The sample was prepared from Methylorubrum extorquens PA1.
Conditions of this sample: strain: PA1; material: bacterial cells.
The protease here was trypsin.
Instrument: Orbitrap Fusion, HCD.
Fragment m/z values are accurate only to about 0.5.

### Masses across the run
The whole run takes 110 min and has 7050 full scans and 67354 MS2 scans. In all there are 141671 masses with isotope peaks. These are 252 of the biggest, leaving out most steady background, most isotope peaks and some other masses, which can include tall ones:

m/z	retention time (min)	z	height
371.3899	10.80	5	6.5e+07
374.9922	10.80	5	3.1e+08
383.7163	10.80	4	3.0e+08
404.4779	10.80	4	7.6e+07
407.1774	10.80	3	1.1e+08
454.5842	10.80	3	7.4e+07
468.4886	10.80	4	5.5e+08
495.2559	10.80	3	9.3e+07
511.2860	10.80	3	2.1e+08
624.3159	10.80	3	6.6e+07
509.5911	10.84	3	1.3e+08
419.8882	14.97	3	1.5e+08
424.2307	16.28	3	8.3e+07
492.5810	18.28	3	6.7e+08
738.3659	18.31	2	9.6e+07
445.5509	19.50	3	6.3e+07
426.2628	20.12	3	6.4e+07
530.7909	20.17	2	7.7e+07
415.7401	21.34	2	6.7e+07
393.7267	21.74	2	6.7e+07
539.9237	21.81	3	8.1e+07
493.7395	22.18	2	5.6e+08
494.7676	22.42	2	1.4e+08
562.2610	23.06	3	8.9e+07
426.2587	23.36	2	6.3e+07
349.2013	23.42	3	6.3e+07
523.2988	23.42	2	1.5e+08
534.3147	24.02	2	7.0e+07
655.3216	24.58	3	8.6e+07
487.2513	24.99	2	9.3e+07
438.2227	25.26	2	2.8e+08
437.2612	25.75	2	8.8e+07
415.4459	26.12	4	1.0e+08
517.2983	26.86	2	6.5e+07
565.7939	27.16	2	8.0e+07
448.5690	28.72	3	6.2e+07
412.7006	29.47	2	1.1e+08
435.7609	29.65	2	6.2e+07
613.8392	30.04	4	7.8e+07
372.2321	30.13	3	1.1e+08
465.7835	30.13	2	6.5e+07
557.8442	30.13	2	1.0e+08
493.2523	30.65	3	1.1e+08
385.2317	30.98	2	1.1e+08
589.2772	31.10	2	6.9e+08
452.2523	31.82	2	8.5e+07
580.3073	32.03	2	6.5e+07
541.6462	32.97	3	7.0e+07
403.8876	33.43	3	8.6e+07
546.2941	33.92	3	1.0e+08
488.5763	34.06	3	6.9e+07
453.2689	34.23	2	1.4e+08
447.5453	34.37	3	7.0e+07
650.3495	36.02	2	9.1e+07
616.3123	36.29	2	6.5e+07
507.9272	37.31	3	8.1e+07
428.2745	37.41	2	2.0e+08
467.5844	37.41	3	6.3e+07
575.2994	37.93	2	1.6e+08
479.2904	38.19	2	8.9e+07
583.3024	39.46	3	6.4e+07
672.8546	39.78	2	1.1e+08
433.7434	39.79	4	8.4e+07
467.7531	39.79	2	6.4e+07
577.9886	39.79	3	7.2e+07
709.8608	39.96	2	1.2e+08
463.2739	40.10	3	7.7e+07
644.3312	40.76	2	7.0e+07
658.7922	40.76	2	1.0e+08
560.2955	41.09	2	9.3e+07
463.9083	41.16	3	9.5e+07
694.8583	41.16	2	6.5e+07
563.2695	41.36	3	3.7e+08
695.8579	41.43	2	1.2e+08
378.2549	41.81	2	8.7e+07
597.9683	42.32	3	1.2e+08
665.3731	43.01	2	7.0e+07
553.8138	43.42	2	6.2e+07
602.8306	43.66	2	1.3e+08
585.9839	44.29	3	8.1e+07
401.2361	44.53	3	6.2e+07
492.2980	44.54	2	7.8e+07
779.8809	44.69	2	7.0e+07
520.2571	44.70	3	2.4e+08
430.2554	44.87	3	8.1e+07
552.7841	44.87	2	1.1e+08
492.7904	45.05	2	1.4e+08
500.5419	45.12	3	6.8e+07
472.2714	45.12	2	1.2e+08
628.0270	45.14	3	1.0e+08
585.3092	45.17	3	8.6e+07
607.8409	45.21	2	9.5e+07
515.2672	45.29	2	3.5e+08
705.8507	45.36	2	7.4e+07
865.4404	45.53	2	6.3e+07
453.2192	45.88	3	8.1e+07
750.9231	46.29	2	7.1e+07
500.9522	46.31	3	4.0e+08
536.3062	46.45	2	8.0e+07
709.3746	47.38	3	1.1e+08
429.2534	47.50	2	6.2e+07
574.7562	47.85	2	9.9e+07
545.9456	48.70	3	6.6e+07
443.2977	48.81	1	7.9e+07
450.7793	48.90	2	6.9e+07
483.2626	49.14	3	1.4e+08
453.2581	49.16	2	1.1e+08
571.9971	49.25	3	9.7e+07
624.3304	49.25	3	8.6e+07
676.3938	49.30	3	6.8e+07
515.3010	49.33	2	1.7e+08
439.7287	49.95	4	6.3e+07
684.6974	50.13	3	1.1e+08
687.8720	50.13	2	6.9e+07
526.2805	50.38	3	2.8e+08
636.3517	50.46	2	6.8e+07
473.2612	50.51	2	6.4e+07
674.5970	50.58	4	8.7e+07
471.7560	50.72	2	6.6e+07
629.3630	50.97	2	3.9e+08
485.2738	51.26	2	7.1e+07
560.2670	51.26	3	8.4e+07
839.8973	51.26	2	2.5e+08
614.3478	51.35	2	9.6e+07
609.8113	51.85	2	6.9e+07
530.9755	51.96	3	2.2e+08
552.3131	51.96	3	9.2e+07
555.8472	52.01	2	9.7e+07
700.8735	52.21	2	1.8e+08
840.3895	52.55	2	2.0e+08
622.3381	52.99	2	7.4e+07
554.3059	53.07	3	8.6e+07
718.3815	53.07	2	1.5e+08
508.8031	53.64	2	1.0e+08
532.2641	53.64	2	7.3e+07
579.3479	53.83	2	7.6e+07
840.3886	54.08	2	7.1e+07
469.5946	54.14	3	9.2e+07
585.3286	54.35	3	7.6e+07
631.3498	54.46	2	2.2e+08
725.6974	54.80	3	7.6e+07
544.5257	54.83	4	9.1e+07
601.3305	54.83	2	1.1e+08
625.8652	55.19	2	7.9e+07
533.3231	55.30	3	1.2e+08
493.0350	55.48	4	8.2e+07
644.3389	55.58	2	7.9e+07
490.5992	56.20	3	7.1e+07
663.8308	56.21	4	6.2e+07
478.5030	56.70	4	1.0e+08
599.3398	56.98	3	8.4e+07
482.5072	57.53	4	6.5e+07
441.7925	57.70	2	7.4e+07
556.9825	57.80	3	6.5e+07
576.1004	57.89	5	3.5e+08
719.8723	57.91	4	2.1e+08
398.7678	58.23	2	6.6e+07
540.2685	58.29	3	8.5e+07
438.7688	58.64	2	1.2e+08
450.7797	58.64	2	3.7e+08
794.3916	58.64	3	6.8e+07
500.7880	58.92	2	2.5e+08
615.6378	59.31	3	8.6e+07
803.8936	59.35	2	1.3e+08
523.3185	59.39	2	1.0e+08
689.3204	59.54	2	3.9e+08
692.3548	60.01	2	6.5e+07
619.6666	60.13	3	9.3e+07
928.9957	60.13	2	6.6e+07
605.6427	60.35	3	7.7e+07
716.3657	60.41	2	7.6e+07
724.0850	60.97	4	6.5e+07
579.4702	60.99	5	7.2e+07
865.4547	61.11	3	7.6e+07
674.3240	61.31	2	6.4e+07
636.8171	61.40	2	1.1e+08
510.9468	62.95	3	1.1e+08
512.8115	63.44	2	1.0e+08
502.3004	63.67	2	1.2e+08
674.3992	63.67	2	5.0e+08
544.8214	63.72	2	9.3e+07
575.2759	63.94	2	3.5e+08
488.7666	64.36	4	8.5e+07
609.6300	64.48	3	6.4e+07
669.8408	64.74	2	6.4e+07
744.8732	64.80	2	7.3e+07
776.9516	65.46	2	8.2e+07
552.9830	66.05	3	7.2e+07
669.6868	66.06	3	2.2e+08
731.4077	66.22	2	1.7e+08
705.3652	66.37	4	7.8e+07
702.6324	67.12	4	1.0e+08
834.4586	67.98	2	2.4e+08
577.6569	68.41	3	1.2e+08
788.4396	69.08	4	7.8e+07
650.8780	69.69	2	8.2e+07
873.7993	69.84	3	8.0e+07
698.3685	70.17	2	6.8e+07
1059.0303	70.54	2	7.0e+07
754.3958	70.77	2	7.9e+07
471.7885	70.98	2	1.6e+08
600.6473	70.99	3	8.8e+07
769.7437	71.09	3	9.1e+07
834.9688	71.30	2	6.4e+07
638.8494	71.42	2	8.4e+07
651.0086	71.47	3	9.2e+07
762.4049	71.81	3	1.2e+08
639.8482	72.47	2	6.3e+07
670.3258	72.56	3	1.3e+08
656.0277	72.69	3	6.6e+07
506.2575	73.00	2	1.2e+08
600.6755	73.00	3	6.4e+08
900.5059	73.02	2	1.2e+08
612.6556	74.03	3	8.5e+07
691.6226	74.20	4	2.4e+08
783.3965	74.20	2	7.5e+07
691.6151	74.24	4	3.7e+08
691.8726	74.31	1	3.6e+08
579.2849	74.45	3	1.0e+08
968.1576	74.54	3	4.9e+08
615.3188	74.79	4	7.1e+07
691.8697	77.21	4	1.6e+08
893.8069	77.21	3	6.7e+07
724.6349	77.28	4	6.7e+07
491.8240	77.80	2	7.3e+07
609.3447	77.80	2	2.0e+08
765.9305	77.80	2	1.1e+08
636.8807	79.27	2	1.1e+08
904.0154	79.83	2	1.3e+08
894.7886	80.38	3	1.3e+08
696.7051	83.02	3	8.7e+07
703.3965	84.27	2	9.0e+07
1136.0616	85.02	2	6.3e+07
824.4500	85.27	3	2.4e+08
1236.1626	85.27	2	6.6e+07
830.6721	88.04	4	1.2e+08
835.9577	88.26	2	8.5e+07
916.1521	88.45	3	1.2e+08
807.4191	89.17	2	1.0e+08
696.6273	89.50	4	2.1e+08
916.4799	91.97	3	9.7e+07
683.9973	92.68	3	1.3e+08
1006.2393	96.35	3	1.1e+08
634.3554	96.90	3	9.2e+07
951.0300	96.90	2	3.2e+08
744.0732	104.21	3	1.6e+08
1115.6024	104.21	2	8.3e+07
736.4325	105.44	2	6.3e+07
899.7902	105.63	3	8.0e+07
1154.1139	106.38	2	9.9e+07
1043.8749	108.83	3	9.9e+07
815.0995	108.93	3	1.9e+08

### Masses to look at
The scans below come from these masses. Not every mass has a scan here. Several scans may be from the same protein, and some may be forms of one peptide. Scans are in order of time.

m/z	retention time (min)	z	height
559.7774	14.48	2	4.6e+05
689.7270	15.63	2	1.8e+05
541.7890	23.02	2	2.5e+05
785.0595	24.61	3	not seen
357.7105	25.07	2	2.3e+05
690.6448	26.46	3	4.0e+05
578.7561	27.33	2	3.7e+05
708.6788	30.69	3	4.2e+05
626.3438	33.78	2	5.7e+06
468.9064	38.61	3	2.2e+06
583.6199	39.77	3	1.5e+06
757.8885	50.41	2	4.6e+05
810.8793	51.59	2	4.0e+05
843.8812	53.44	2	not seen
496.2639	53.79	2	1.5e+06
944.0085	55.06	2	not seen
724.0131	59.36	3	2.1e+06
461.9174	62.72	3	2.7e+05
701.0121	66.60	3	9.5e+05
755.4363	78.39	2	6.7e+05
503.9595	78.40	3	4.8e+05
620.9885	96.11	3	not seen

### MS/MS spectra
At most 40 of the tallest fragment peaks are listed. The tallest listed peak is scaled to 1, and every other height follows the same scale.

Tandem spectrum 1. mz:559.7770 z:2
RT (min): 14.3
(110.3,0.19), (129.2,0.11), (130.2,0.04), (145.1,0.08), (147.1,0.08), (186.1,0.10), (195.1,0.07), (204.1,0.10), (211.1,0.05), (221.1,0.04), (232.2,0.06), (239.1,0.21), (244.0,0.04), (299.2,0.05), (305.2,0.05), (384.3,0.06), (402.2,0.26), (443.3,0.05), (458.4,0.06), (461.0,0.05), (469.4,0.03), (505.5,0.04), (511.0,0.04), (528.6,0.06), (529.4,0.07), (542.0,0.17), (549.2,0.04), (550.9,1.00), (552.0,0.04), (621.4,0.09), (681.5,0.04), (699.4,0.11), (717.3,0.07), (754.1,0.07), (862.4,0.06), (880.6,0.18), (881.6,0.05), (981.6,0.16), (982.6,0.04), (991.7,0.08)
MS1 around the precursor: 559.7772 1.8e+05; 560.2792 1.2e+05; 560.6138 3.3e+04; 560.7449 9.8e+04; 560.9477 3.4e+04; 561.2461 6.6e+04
ID: HTTETFPTGK, probability 0.99
From: EBNA-1 nuclear protein (TK0001_3127, A0A2N9AR03, Methylorubrum extorquens)
Ion assignments:
129.2,y1-H2O
147.1,y1
186.1,y2-H2O
204.1,y2
211.1,a2
221.1,b2-H2O
239.1,b2
305.2,y3
384.3,y4-H2O
402.2,y4
549.2,y5
550.9,parent-H2O++
699.4,b6-H2O
717.3,b6
862.4,y8-H2O
880.6,y8
881.6,y8 M+1
981.6,y9
982.6,y9 M+1

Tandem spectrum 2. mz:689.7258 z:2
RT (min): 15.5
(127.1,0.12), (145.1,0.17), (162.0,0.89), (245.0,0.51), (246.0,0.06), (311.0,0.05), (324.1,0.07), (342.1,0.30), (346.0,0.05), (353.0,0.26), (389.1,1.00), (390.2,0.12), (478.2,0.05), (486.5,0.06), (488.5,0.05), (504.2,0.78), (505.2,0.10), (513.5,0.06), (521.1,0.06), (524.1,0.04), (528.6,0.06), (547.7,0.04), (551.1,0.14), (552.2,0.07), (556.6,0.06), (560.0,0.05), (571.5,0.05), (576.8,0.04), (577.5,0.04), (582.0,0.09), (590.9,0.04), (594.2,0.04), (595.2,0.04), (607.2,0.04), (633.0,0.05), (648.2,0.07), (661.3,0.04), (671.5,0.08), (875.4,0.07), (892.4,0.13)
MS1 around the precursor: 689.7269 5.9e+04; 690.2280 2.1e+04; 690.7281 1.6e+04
ID: unidentified

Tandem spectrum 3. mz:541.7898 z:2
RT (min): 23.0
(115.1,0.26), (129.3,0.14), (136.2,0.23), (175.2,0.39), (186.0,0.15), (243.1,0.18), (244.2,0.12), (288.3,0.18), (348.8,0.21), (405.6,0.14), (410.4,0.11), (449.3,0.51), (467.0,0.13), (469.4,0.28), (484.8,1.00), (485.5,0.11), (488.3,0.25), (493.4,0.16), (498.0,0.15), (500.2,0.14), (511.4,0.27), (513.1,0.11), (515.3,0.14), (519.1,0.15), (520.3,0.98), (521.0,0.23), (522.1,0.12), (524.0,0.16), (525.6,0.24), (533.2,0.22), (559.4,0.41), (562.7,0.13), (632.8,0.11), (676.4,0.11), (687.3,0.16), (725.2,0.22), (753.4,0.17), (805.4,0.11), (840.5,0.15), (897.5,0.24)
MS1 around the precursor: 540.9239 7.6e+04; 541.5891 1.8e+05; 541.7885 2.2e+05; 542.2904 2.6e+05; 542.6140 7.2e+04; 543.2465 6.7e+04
ID: [Carbamyl]-AAGSGHATLVR, probability 0.90
From: Glycolate oxidase subunit GlcE (glcE, A0AAX3WJ12, Methylorubrum extorquens)
Ion assignments:
115.1,b1
175.2,y1
186.0,b2
243.1,b3
348.8,y6++ or b8++
449.3,y9++
484.8,y10++
488.3,y4
559.4,y5
753.4,y7
840.5,y8
897.5,y9

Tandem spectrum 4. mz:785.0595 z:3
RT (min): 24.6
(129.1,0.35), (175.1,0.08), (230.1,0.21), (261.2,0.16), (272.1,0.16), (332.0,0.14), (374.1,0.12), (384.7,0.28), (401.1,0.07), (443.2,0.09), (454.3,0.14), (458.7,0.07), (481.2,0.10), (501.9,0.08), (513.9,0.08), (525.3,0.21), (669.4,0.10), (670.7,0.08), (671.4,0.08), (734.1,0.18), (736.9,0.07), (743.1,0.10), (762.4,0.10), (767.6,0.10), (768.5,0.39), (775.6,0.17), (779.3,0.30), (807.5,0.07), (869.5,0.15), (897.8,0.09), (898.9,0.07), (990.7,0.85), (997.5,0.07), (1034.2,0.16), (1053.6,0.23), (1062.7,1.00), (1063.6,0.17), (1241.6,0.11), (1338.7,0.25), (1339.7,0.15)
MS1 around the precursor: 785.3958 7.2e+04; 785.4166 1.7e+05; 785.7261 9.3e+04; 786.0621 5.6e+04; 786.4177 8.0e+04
ID: TKGSPSITDKPAGEDTPQAAPER, probability 0.99
From: MxaC protein (mxaC, A0A2N9AKN3, Methylorubrum extorquens)
Ion assignments:
175.1,y1
230.1,b2
272.1,y5++
374.1,b4
384.7,y7++
401.1,y3
454.3,b5-NH3 or y4-H2O
525.3,y5-H2O
734.1,y14++ or b15-H2O++
743.1,b15++
768.5,y7
779.3,parent-H2O+++
869.5,y8
990.7,y19++
997.5,b10-H2O
1034.2,y20++
1053.6,y21-H2O++
1062.7,y21++
1241.6,y12
1338.7,y13
1339.7,y13 M+1

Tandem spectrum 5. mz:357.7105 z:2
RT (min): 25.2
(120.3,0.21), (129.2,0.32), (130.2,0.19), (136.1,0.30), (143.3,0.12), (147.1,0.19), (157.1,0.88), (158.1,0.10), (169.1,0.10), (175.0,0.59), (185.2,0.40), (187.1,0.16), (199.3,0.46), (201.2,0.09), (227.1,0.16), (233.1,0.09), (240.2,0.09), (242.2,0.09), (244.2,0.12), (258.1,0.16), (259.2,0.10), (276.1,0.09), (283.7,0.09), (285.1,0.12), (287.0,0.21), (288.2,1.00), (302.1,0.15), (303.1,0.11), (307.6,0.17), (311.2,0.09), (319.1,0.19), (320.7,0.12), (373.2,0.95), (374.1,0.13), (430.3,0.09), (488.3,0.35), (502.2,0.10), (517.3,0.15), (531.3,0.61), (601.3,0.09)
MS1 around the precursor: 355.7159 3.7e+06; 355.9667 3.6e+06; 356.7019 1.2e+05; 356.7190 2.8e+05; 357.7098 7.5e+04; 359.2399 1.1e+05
ID: none found

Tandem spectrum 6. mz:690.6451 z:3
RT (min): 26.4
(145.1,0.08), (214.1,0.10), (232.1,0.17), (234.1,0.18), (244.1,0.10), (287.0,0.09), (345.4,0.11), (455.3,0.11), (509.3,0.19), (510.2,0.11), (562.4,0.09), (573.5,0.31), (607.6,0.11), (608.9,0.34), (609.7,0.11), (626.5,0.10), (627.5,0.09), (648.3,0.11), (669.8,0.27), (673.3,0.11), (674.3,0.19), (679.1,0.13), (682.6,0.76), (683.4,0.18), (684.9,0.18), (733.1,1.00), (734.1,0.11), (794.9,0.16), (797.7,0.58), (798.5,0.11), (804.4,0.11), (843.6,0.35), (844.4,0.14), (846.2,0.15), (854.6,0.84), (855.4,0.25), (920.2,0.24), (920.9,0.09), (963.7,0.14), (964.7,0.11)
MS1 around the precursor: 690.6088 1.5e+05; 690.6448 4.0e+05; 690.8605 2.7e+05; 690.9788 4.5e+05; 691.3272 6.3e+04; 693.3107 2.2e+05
ID: SGSMNETFAGRQPSGAEESK, probability 0.90
From: MxaC protein (mxaC, A0A2N9AKN3, Methylorubrum extorquens)
Ion assignments:
145.1,b2
214.1,b3-H2O
232.1,b3
234.1,y2
573.5,y11++
608.9,y12++
673.3,b13-H2O++ or y13-H2O++
682.6,y13++ or b13++
684.9,parent-H2O+++
733.1,y14++
797.7,y15++
804.4,y8
854.6,y16++ or b17++
920.2,y17++
963.7,y18++

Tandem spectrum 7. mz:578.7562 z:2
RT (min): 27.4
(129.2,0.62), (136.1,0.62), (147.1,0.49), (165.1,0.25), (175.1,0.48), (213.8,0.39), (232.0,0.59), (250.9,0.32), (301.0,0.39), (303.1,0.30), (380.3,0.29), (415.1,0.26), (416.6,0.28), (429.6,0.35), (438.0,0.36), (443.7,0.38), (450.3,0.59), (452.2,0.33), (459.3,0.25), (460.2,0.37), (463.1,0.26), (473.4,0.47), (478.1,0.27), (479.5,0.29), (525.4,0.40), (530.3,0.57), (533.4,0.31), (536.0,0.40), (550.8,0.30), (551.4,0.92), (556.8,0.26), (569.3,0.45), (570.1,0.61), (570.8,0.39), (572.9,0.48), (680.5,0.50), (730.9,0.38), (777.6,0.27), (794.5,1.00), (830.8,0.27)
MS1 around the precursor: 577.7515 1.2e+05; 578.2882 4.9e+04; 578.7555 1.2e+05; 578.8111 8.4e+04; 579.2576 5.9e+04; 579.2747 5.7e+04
ID: SGSMNETFAGR, probability 0.99
From: MxaC protein (mxaC, A0A2N9AKN3, Methylorubrum extorquens)
Ion assignments:
175.1,y1
232.0,b3 or y2
303.1,y3
450.3,y4
459.3,b5-H2O
551.4,y5
570.1,parent-H2O++
680.5,y6
794.5,y7

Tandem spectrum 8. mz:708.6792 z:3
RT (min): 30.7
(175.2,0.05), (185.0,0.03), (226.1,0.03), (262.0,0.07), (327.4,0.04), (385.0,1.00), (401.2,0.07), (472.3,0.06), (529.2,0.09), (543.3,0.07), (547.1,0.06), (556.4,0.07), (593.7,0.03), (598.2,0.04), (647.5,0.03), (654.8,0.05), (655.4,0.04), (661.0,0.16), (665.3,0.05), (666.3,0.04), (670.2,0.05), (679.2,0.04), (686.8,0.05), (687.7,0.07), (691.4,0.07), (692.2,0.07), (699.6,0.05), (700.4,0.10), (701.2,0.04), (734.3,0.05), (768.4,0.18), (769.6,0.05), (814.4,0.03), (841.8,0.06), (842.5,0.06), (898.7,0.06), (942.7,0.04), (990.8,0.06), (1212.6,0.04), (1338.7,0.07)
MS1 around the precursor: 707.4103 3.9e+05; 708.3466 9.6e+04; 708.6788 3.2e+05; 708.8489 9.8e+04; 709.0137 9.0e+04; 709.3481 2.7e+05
Relative to scan 4, the neutral mass is about 229.14 Da lighter. The peaks in common include that scan's y1, y3, y7 and y7++.
ID: GSPSITDKPAGEDTPQAAPER, probability 0.99
From: MxaC protein (mxaC, A0A2N9AKN3, Methylorubrum extorquens)
Ion assignments:
175.2,y1
385.0,y7++
401.2,y3
472.3,y4
661.0,y19+++ or y13-H2O++
768.4,y7
769.6,y7 M+1
898.7,y17++

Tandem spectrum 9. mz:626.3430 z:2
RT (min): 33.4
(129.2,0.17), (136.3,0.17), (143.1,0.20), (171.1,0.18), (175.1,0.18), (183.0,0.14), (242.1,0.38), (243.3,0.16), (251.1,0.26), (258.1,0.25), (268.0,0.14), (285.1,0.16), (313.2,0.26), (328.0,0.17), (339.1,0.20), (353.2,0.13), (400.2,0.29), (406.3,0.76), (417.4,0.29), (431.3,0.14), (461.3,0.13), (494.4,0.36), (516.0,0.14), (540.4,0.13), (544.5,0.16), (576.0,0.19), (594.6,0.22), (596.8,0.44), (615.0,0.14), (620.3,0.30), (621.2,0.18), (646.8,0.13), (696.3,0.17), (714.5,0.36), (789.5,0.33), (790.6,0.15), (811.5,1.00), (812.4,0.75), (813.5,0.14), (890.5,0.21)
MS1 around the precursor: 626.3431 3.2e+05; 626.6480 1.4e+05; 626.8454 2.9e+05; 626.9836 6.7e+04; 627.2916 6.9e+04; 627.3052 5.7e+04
ID: unidentified

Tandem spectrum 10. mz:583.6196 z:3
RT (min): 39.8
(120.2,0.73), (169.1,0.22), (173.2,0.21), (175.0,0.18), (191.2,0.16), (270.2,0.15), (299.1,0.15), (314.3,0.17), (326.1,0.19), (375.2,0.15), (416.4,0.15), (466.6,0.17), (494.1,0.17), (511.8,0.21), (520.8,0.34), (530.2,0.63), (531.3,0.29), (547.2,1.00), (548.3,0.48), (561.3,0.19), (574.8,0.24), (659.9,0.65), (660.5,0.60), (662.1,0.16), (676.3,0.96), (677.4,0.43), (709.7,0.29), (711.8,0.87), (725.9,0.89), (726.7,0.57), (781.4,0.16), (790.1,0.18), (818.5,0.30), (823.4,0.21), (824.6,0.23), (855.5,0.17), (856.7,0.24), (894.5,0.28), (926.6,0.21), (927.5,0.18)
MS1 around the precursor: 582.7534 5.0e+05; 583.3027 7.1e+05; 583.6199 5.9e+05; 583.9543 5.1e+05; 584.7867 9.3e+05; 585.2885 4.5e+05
ID: KNSAEPVEAFEGDTVR, probability 0.99
From: Transcription elongation factor (BK022_12395, A0A1S1P419, Methylorubrum extorquens)
Ion assignments:
120.2,imm(F)
175.0,y1
314.3,b6++
375.2,y3
530.2,b5
531.3,b5 M+1
547.2,y5
548.3,y5 M+1
676.3,y6
677.4,y6 M+1
823.4,y7
855.5,b8
894.5,y8
926.6,b9

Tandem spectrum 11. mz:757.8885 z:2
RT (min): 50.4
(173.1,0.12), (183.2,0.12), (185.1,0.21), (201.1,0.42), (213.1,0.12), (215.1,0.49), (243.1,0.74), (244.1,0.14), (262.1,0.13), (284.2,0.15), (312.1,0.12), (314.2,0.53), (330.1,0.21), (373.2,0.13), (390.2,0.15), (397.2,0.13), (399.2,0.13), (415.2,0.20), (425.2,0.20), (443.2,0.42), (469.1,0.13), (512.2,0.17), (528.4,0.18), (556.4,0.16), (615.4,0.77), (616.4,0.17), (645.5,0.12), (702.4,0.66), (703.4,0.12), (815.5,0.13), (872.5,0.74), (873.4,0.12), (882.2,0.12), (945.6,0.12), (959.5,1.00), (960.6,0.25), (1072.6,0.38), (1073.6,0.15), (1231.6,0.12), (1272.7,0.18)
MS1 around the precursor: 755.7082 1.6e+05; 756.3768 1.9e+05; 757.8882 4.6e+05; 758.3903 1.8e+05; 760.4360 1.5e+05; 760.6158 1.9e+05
ID: LEAELSGLSPQQDK, probability 0.99
From: Transcription elongation factor (BK022_12395, A0A1S1P419, Methylorubrum extorquens)
Ion assignments:
215.1,a2
243.1,b2
262.1,y2
314.2,b3
373.2,y3-NH3
390.2,y3
399.2,y7-H2O++
415.2,a4
425.2,b4-H2O
443.2,b4
528.4,a5
556.4,b5
615.4,y5
616.4,y5 M+1
702.4,y6
703.4,y6 M+1
815.5,y7
872.5,y8
873.4,y8 M+1
959.5,y9
960.6,y9 M+1
1072.6,y10
1073.6,y10 M+1
1272.7,y12

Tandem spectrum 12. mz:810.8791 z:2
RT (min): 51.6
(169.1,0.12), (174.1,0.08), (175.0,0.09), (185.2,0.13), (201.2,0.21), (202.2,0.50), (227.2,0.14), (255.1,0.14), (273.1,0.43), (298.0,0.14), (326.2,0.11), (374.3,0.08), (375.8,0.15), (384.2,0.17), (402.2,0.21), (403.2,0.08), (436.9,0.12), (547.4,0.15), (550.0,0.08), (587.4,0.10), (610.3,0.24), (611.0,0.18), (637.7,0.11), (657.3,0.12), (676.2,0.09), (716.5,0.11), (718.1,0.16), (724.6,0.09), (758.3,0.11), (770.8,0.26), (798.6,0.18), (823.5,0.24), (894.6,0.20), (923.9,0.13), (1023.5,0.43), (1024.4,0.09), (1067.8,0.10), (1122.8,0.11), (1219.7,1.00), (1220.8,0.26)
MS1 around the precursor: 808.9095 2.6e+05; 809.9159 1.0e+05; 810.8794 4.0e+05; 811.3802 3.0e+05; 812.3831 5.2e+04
Relative to scan 10, the neutral mass is about 128.09 Da lighter. Recurring here: scan 10's y5, y7 and y8. Shifted by that mass: scan 10's b5 to 402.2 (b4 here), b9 to 798.6 (b8 here).
ID: NSAEPVEAFEGDTVR, probability 0.99
From: Transcription elongation factor (BK022_12395, A0A1S1P419, Methylorubrum extorquens)
Ion assignments:
174.1,a2
185.2,b2-NH3
202.2,b2
273.1,b3
374.3,a4
384.2,b4-H2O
402.2,b4
547.4,y5
798.6,b8
823.5,y7
894.6,y8
1023.5,y9
1024.4,y9 M+1
1122.8,y10
1219.7,y11
1220.8,y11 M+1

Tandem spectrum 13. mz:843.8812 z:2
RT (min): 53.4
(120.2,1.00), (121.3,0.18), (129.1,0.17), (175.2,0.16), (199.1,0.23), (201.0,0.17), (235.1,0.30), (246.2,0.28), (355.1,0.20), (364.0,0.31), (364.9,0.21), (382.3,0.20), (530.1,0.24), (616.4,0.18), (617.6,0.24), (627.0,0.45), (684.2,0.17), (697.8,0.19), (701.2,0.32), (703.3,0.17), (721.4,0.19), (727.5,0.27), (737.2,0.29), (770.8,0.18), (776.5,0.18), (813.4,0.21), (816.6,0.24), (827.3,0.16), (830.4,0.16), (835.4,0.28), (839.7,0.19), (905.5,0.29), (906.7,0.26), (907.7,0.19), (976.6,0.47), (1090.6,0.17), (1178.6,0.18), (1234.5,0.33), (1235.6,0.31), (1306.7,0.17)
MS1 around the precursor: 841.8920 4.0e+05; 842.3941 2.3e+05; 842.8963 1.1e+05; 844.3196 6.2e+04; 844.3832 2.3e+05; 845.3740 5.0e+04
ID: FSFAGSNAEC[Carbamidomethyl]AEAVAR, probability 0.99
From: 8-amino-7-oxononanoate synthase (KEC54_20620, A0AAX3WBD7, Methylorubrum extorquens)
Ion assignments:
175.2,y1
235.1,b2
246.2,y2
364.0,b3-H2O
382.3,b3
616.4,y6
770.8,y15++
776.5,y7
905.5,y8
976.6,y9
1090.6,y10
1234.5,y12
1235.6,y12 M+1

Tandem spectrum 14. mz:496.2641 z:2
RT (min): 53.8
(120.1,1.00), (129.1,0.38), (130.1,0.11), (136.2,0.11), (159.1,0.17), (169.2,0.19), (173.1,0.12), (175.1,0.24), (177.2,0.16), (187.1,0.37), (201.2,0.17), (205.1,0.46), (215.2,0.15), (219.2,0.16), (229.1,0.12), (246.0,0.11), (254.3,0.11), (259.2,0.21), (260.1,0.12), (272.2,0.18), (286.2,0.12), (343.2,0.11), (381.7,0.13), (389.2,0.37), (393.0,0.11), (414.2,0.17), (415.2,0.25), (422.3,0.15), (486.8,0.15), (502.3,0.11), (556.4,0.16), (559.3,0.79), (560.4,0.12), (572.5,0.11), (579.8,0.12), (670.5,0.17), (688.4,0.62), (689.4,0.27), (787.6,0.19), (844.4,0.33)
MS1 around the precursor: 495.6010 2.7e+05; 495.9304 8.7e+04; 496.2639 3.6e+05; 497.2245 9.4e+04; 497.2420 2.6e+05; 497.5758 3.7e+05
ID: FGVEGIVDR, probability 0.99
From: EBNA-1 nuclear protein (TK0001_3127, A0A2N9AR03, Methylorubrum extorquens)
Ion assignments:
175.1,y1
177.2,a2
187.1,b2-H2O
205.1,b2
286.2,b3-H2O
389.2,y3
415.2,b4-H2O
502.3,y4
559.3,y5
560.4,y5 M+1
688.4,y6
689.4,y6 M+1
787.6,y7
844.4,y8

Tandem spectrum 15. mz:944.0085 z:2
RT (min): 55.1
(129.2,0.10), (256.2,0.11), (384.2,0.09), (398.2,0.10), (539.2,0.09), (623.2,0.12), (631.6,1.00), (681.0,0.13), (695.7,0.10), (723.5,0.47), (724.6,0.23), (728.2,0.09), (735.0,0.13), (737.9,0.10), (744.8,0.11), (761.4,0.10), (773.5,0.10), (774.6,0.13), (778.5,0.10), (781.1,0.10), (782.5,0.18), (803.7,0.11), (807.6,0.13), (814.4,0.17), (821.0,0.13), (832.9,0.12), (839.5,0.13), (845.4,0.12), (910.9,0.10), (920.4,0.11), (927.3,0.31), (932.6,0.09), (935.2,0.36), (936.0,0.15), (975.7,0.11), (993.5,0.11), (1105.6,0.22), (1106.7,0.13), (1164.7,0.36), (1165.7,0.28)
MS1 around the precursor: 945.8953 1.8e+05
ID: AAIAAIDRPGLDYTNVAR, probability 0.90
From: MxaC protein (mxaC, A0A2N9AKN3, Methylorubrum extorquens)
Ion assignments:
256.2,b3
398.2,b5
631.6,y11++
723.5,y6
724.6,y6 M+1
781.1,y14++
782.5,b8
935.2,parent-H2O++
1105.6,y10
1106.7,y10 M+1
1164.7,b12
1165.7,b12 M+1

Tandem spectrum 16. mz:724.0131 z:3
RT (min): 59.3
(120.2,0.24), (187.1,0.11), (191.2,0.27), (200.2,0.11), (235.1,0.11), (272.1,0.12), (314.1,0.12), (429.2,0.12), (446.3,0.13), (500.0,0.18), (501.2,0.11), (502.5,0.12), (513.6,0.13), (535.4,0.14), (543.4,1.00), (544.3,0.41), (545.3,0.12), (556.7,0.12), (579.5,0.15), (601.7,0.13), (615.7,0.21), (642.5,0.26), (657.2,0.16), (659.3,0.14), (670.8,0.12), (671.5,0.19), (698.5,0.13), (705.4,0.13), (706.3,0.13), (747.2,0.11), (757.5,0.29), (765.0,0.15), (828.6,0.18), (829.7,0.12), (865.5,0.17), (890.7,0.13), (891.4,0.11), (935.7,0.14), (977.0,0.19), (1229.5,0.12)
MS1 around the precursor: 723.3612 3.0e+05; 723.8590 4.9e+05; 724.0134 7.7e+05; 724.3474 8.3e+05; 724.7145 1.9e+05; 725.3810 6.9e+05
ID: AFGNSGC[Carbamidomethyl]KYDELADVPLSAR, probability 0.90
From: YARHG domain-containing protein (KEC54_14400, A0AAX3WAU8, Methylorubrum extorquens)
Ion assignments:
120.2,imm(F)
191.2,a2
429.2,y4-NH3
446.3,y4
543.4,y5
544.3,y5 M+1
615.7,b11++
642.5,y6
698.5,b13-H2O++
757.5,y7
765.0,b14++
828.6,y8
829.7,y8 M+1
891.4,y16++
1229.5,b11

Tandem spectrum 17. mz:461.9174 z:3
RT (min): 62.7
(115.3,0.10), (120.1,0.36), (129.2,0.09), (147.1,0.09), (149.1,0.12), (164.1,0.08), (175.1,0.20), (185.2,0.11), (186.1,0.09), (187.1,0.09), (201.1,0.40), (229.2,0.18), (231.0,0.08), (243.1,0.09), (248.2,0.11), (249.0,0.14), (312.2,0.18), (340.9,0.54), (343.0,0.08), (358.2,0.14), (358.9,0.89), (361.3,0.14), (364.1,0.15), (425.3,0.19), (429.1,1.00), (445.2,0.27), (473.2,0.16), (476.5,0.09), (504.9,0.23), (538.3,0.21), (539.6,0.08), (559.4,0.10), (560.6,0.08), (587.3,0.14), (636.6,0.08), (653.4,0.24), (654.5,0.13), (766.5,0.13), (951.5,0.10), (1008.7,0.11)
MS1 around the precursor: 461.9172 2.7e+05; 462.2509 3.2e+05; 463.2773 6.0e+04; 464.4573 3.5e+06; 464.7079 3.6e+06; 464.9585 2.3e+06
ID: unassigned

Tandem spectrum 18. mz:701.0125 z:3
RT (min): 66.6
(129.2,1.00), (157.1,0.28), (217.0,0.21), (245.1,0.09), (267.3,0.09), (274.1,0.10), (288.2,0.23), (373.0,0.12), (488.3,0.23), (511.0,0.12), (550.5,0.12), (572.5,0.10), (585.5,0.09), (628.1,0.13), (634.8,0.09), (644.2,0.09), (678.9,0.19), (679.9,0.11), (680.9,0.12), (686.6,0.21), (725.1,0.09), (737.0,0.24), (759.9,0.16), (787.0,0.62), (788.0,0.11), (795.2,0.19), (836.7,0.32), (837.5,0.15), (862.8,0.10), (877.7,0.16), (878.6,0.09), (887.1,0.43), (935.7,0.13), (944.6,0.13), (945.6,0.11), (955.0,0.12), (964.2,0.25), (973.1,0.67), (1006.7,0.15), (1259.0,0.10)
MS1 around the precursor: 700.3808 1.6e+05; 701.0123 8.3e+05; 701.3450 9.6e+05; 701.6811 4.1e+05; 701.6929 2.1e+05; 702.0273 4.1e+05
ID: GVGDTVTVNDHEFEIAEIR, probability 0.99
From: Transcription elongation factor (BK022_12395, A0A1S1P419, Methylorubrum extorquens)
Ion assignments:
129.2,a2
157.1,b2
288.2,y2
488.3,y4
572.5,y9++
686.6,b13++ or y11++
787.0,y13++
836.7,y14++
887.1,y15++
944.6,y16++
955.0,b18-H2O++
964.2,b18++ or y17-H2O++
973.1,y17++
1006.7,y8

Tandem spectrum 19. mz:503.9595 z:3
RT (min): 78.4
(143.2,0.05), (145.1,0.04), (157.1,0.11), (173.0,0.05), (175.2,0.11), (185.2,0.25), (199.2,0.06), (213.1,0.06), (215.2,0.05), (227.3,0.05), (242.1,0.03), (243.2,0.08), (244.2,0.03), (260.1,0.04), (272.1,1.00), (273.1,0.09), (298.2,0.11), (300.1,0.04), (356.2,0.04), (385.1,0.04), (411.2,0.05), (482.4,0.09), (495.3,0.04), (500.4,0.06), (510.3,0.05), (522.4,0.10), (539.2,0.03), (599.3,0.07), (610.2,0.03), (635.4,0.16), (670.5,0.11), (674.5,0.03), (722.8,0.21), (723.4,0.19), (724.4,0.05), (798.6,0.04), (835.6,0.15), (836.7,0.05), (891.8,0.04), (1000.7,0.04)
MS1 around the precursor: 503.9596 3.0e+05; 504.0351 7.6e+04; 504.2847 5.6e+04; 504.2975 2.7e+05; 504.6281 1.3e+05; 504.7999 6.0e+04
ID: ALLLVSDGAAVIDPR, probability 0.99
From: MxaC protein (mxaC, A0A2N9AKN3, Methylorubrum extorquens)
Ion assignments:
157.1,a2 or y1-H2O
175.2,y1
185.2,b2 or y3-H2O++
272.1,y2
298.2,b3
300.1,y5++
411.2,b4
482.4,a5 or y4-H2O
500.4,y4
510.3,b5
599.3,y5
670.5,y6
723.4,y7-H2O

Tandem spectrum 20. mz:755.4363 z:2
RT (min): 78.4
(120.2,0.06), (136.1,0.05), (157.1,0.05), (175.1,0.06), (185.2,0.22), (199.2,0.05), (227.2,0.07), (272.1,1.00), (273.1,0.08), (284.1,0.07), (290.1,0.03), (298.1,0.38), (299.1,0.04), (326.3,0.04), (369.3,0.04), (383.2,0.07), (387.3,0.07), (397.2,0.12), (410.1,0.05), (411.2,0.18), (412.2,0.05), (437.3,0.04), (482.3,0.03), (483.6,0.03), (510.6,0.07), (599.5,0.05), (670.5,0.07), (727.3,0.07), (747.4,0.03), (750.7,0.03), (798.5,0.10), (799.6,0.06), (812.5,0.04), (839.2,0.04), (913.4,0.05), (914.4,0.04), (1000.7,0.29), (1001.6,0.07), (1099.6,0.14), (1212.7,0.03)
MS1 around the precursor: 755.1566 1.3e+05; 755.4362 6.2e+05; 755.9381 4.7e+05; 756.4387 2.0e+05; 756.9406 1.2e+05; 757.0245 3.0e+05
The same neutral mass as scan 19, at another charge and at about the same time. Recurring here: scan 19's b3, b4, b5, y1, y2, y5 and y6.
ID: ALLLVSDGAAVIDPR, probability 0.99
From: MxaC protein (mxaC, A0A2N9AKN3, Methylorubrum extorquens)
Ion assignments:
175.1,y1
185.2,b2
272.1,y2
298.1,b3
369.3,y3-H2O
387.3,y3
411.2,b4
412.2,b4 M+1
510.6,b5
599.5,y5
670.5,y6
798.5,y8
799.6,y8 M+1
812.5,a9
913.4,y9
1000.7,y10
1001.6,y10 M+1
1099.6,y11
1212.7,y12

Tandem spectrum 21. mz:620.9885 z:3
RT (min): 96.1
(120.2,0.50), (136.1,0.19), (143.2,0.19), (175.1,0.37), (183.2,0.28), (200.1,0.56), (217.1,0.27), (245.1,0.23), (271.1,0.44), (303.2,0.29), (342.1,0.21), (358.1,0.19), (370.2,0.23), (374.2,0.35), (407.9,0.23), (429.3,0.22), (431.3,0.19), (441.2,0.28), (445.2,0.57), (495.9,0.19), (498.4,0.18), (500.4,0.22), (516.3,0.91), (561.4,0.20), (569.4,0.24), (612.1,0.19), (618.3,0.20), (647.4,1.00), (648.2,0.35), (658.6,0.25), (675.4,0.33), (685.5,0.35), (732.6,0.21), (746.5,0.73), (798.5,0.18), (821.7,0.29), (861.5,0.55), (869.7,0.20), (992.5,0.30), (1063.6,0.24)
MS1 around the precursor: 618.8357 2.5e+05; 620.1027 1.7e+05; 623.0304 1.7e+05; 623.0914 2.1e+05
ID: AQAVAPFLAMDVMAAAGAR, probability 0.99
From: 8-amino-7-oxononanoate synthase (KEC54_20620, A0AAX3WBD7, Methylorubrum extorquens)
Ion assignments:
120.2,imm(F)
136.1,b3++
175.1,y1
183.2,b2-NH3
200.1,b2
271.1,b3
303.2,y3
370.2,b4
374.2,y4
431.3,y9++
441.2,b5
445.2,y5
498.4,y6-H2O
516.3,y6
647.4,y7
648.2,y7 M+1
685.5,b7
746.5,y8 or y15++
798.5,b8
861.5,y9
869.7,b9
992.5,y10
1063.6,y11

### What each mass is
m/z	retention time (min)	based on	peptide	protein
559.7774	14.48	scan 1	HTTETFPTGK	EBNA-1 nuclear protein (A0A2N9AR03)
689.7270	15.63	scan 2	unknown	-
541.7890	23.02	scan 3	[Carbamyl]-AAGSGHATLVR	glcE
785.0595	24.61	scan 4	TKGSPSITDKPAGEDTPQAAPER	mxaC
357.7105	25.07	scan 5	unknown	-
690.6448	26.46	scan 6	SGSMNETFAGRQPSGAEESK	mxaC
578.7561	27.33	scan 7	SGSMNETFAGR	mxaC
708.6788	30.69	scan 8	GSPSITDKPAGEDTPQAAPER	mxaC
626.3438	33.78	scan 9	unknown	-
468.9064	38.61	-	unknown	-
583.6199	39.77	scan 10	KNSAEPVEAFEGDTVR	Transcription elongation factor (A0A1S1P419)
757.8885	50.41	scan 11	LEAELSGLSPQQDK	Transcription elongation factor (A0A1S1P419)
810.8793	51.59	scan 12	NSAEPVEAFEGDTVR	Transcription elongation factor (A0A1S1P419)
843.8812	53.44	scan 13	FSFAGSNAEC[Carbamidomethyl]AEAVAR	8-amino-7-oxononanoate synthase (A0AAX3WBD7)
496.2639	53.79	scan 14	FGVEGIVDR	EBNA-1 nuclear protein (A0A2N9AR03)
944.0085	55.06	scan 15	AAIAAIDRPGLDYTNVAR	mxaC
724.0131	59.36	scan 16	AFGNSGC[Carbamidomethyl]KYDELADVPLSAR	YARHG domain-containing protein (A0AAX3WAU8)
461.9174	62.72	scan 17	unknown	-
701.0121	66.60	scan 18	GVGDTVTVNDHEFEIAEIR	Transcription elongation factor (A0A1S1P419)
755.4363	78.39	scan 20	ALLLVSDGAAVIDPR	mxaC
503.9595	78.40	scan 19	ALLLVSDGAAVIDPR	mxaC
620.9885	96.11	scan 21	AQAVAPFLAMDVMAAAGAR	8-amino-7-oxononanoate synthase (A0AAX3WBD7)

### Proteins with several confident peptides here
- Scans 1 and 14: 2 peptides of EBNA-1 nuclear protein (TK0001_3127, A0A2N9AR03, Methylorubrum extorquens). These scans cover residues 124-133 and 321-329 of its 336 residues.
- Scans 4, 6, 7, 8, 15, 19 and 20: 6 peptides of MxaC protein (mxaC, A0A2N9AKN3, Methylorubrum extorquens). These scans cover residues 96-115, 159-176, 195-209 and 232-254 of its 355 residues.
- Scans 10, 11, 12 and 18: 4 peptides of Transcription elongation factor (BK022_12395, A0A1S1P419, Methylorubrum extorquens). These scans cover residues 45-58, 75-90 and 136-154 of its 154 residues.
- Scans 13 and 21: 2 peptides of 8-amino-7-oxononanoate synthase (KEC54_20620, A0AAX3WBD7, Methylorubrum extorquens). These scans cover residues 11-29 and 366-381 of its 387 residues.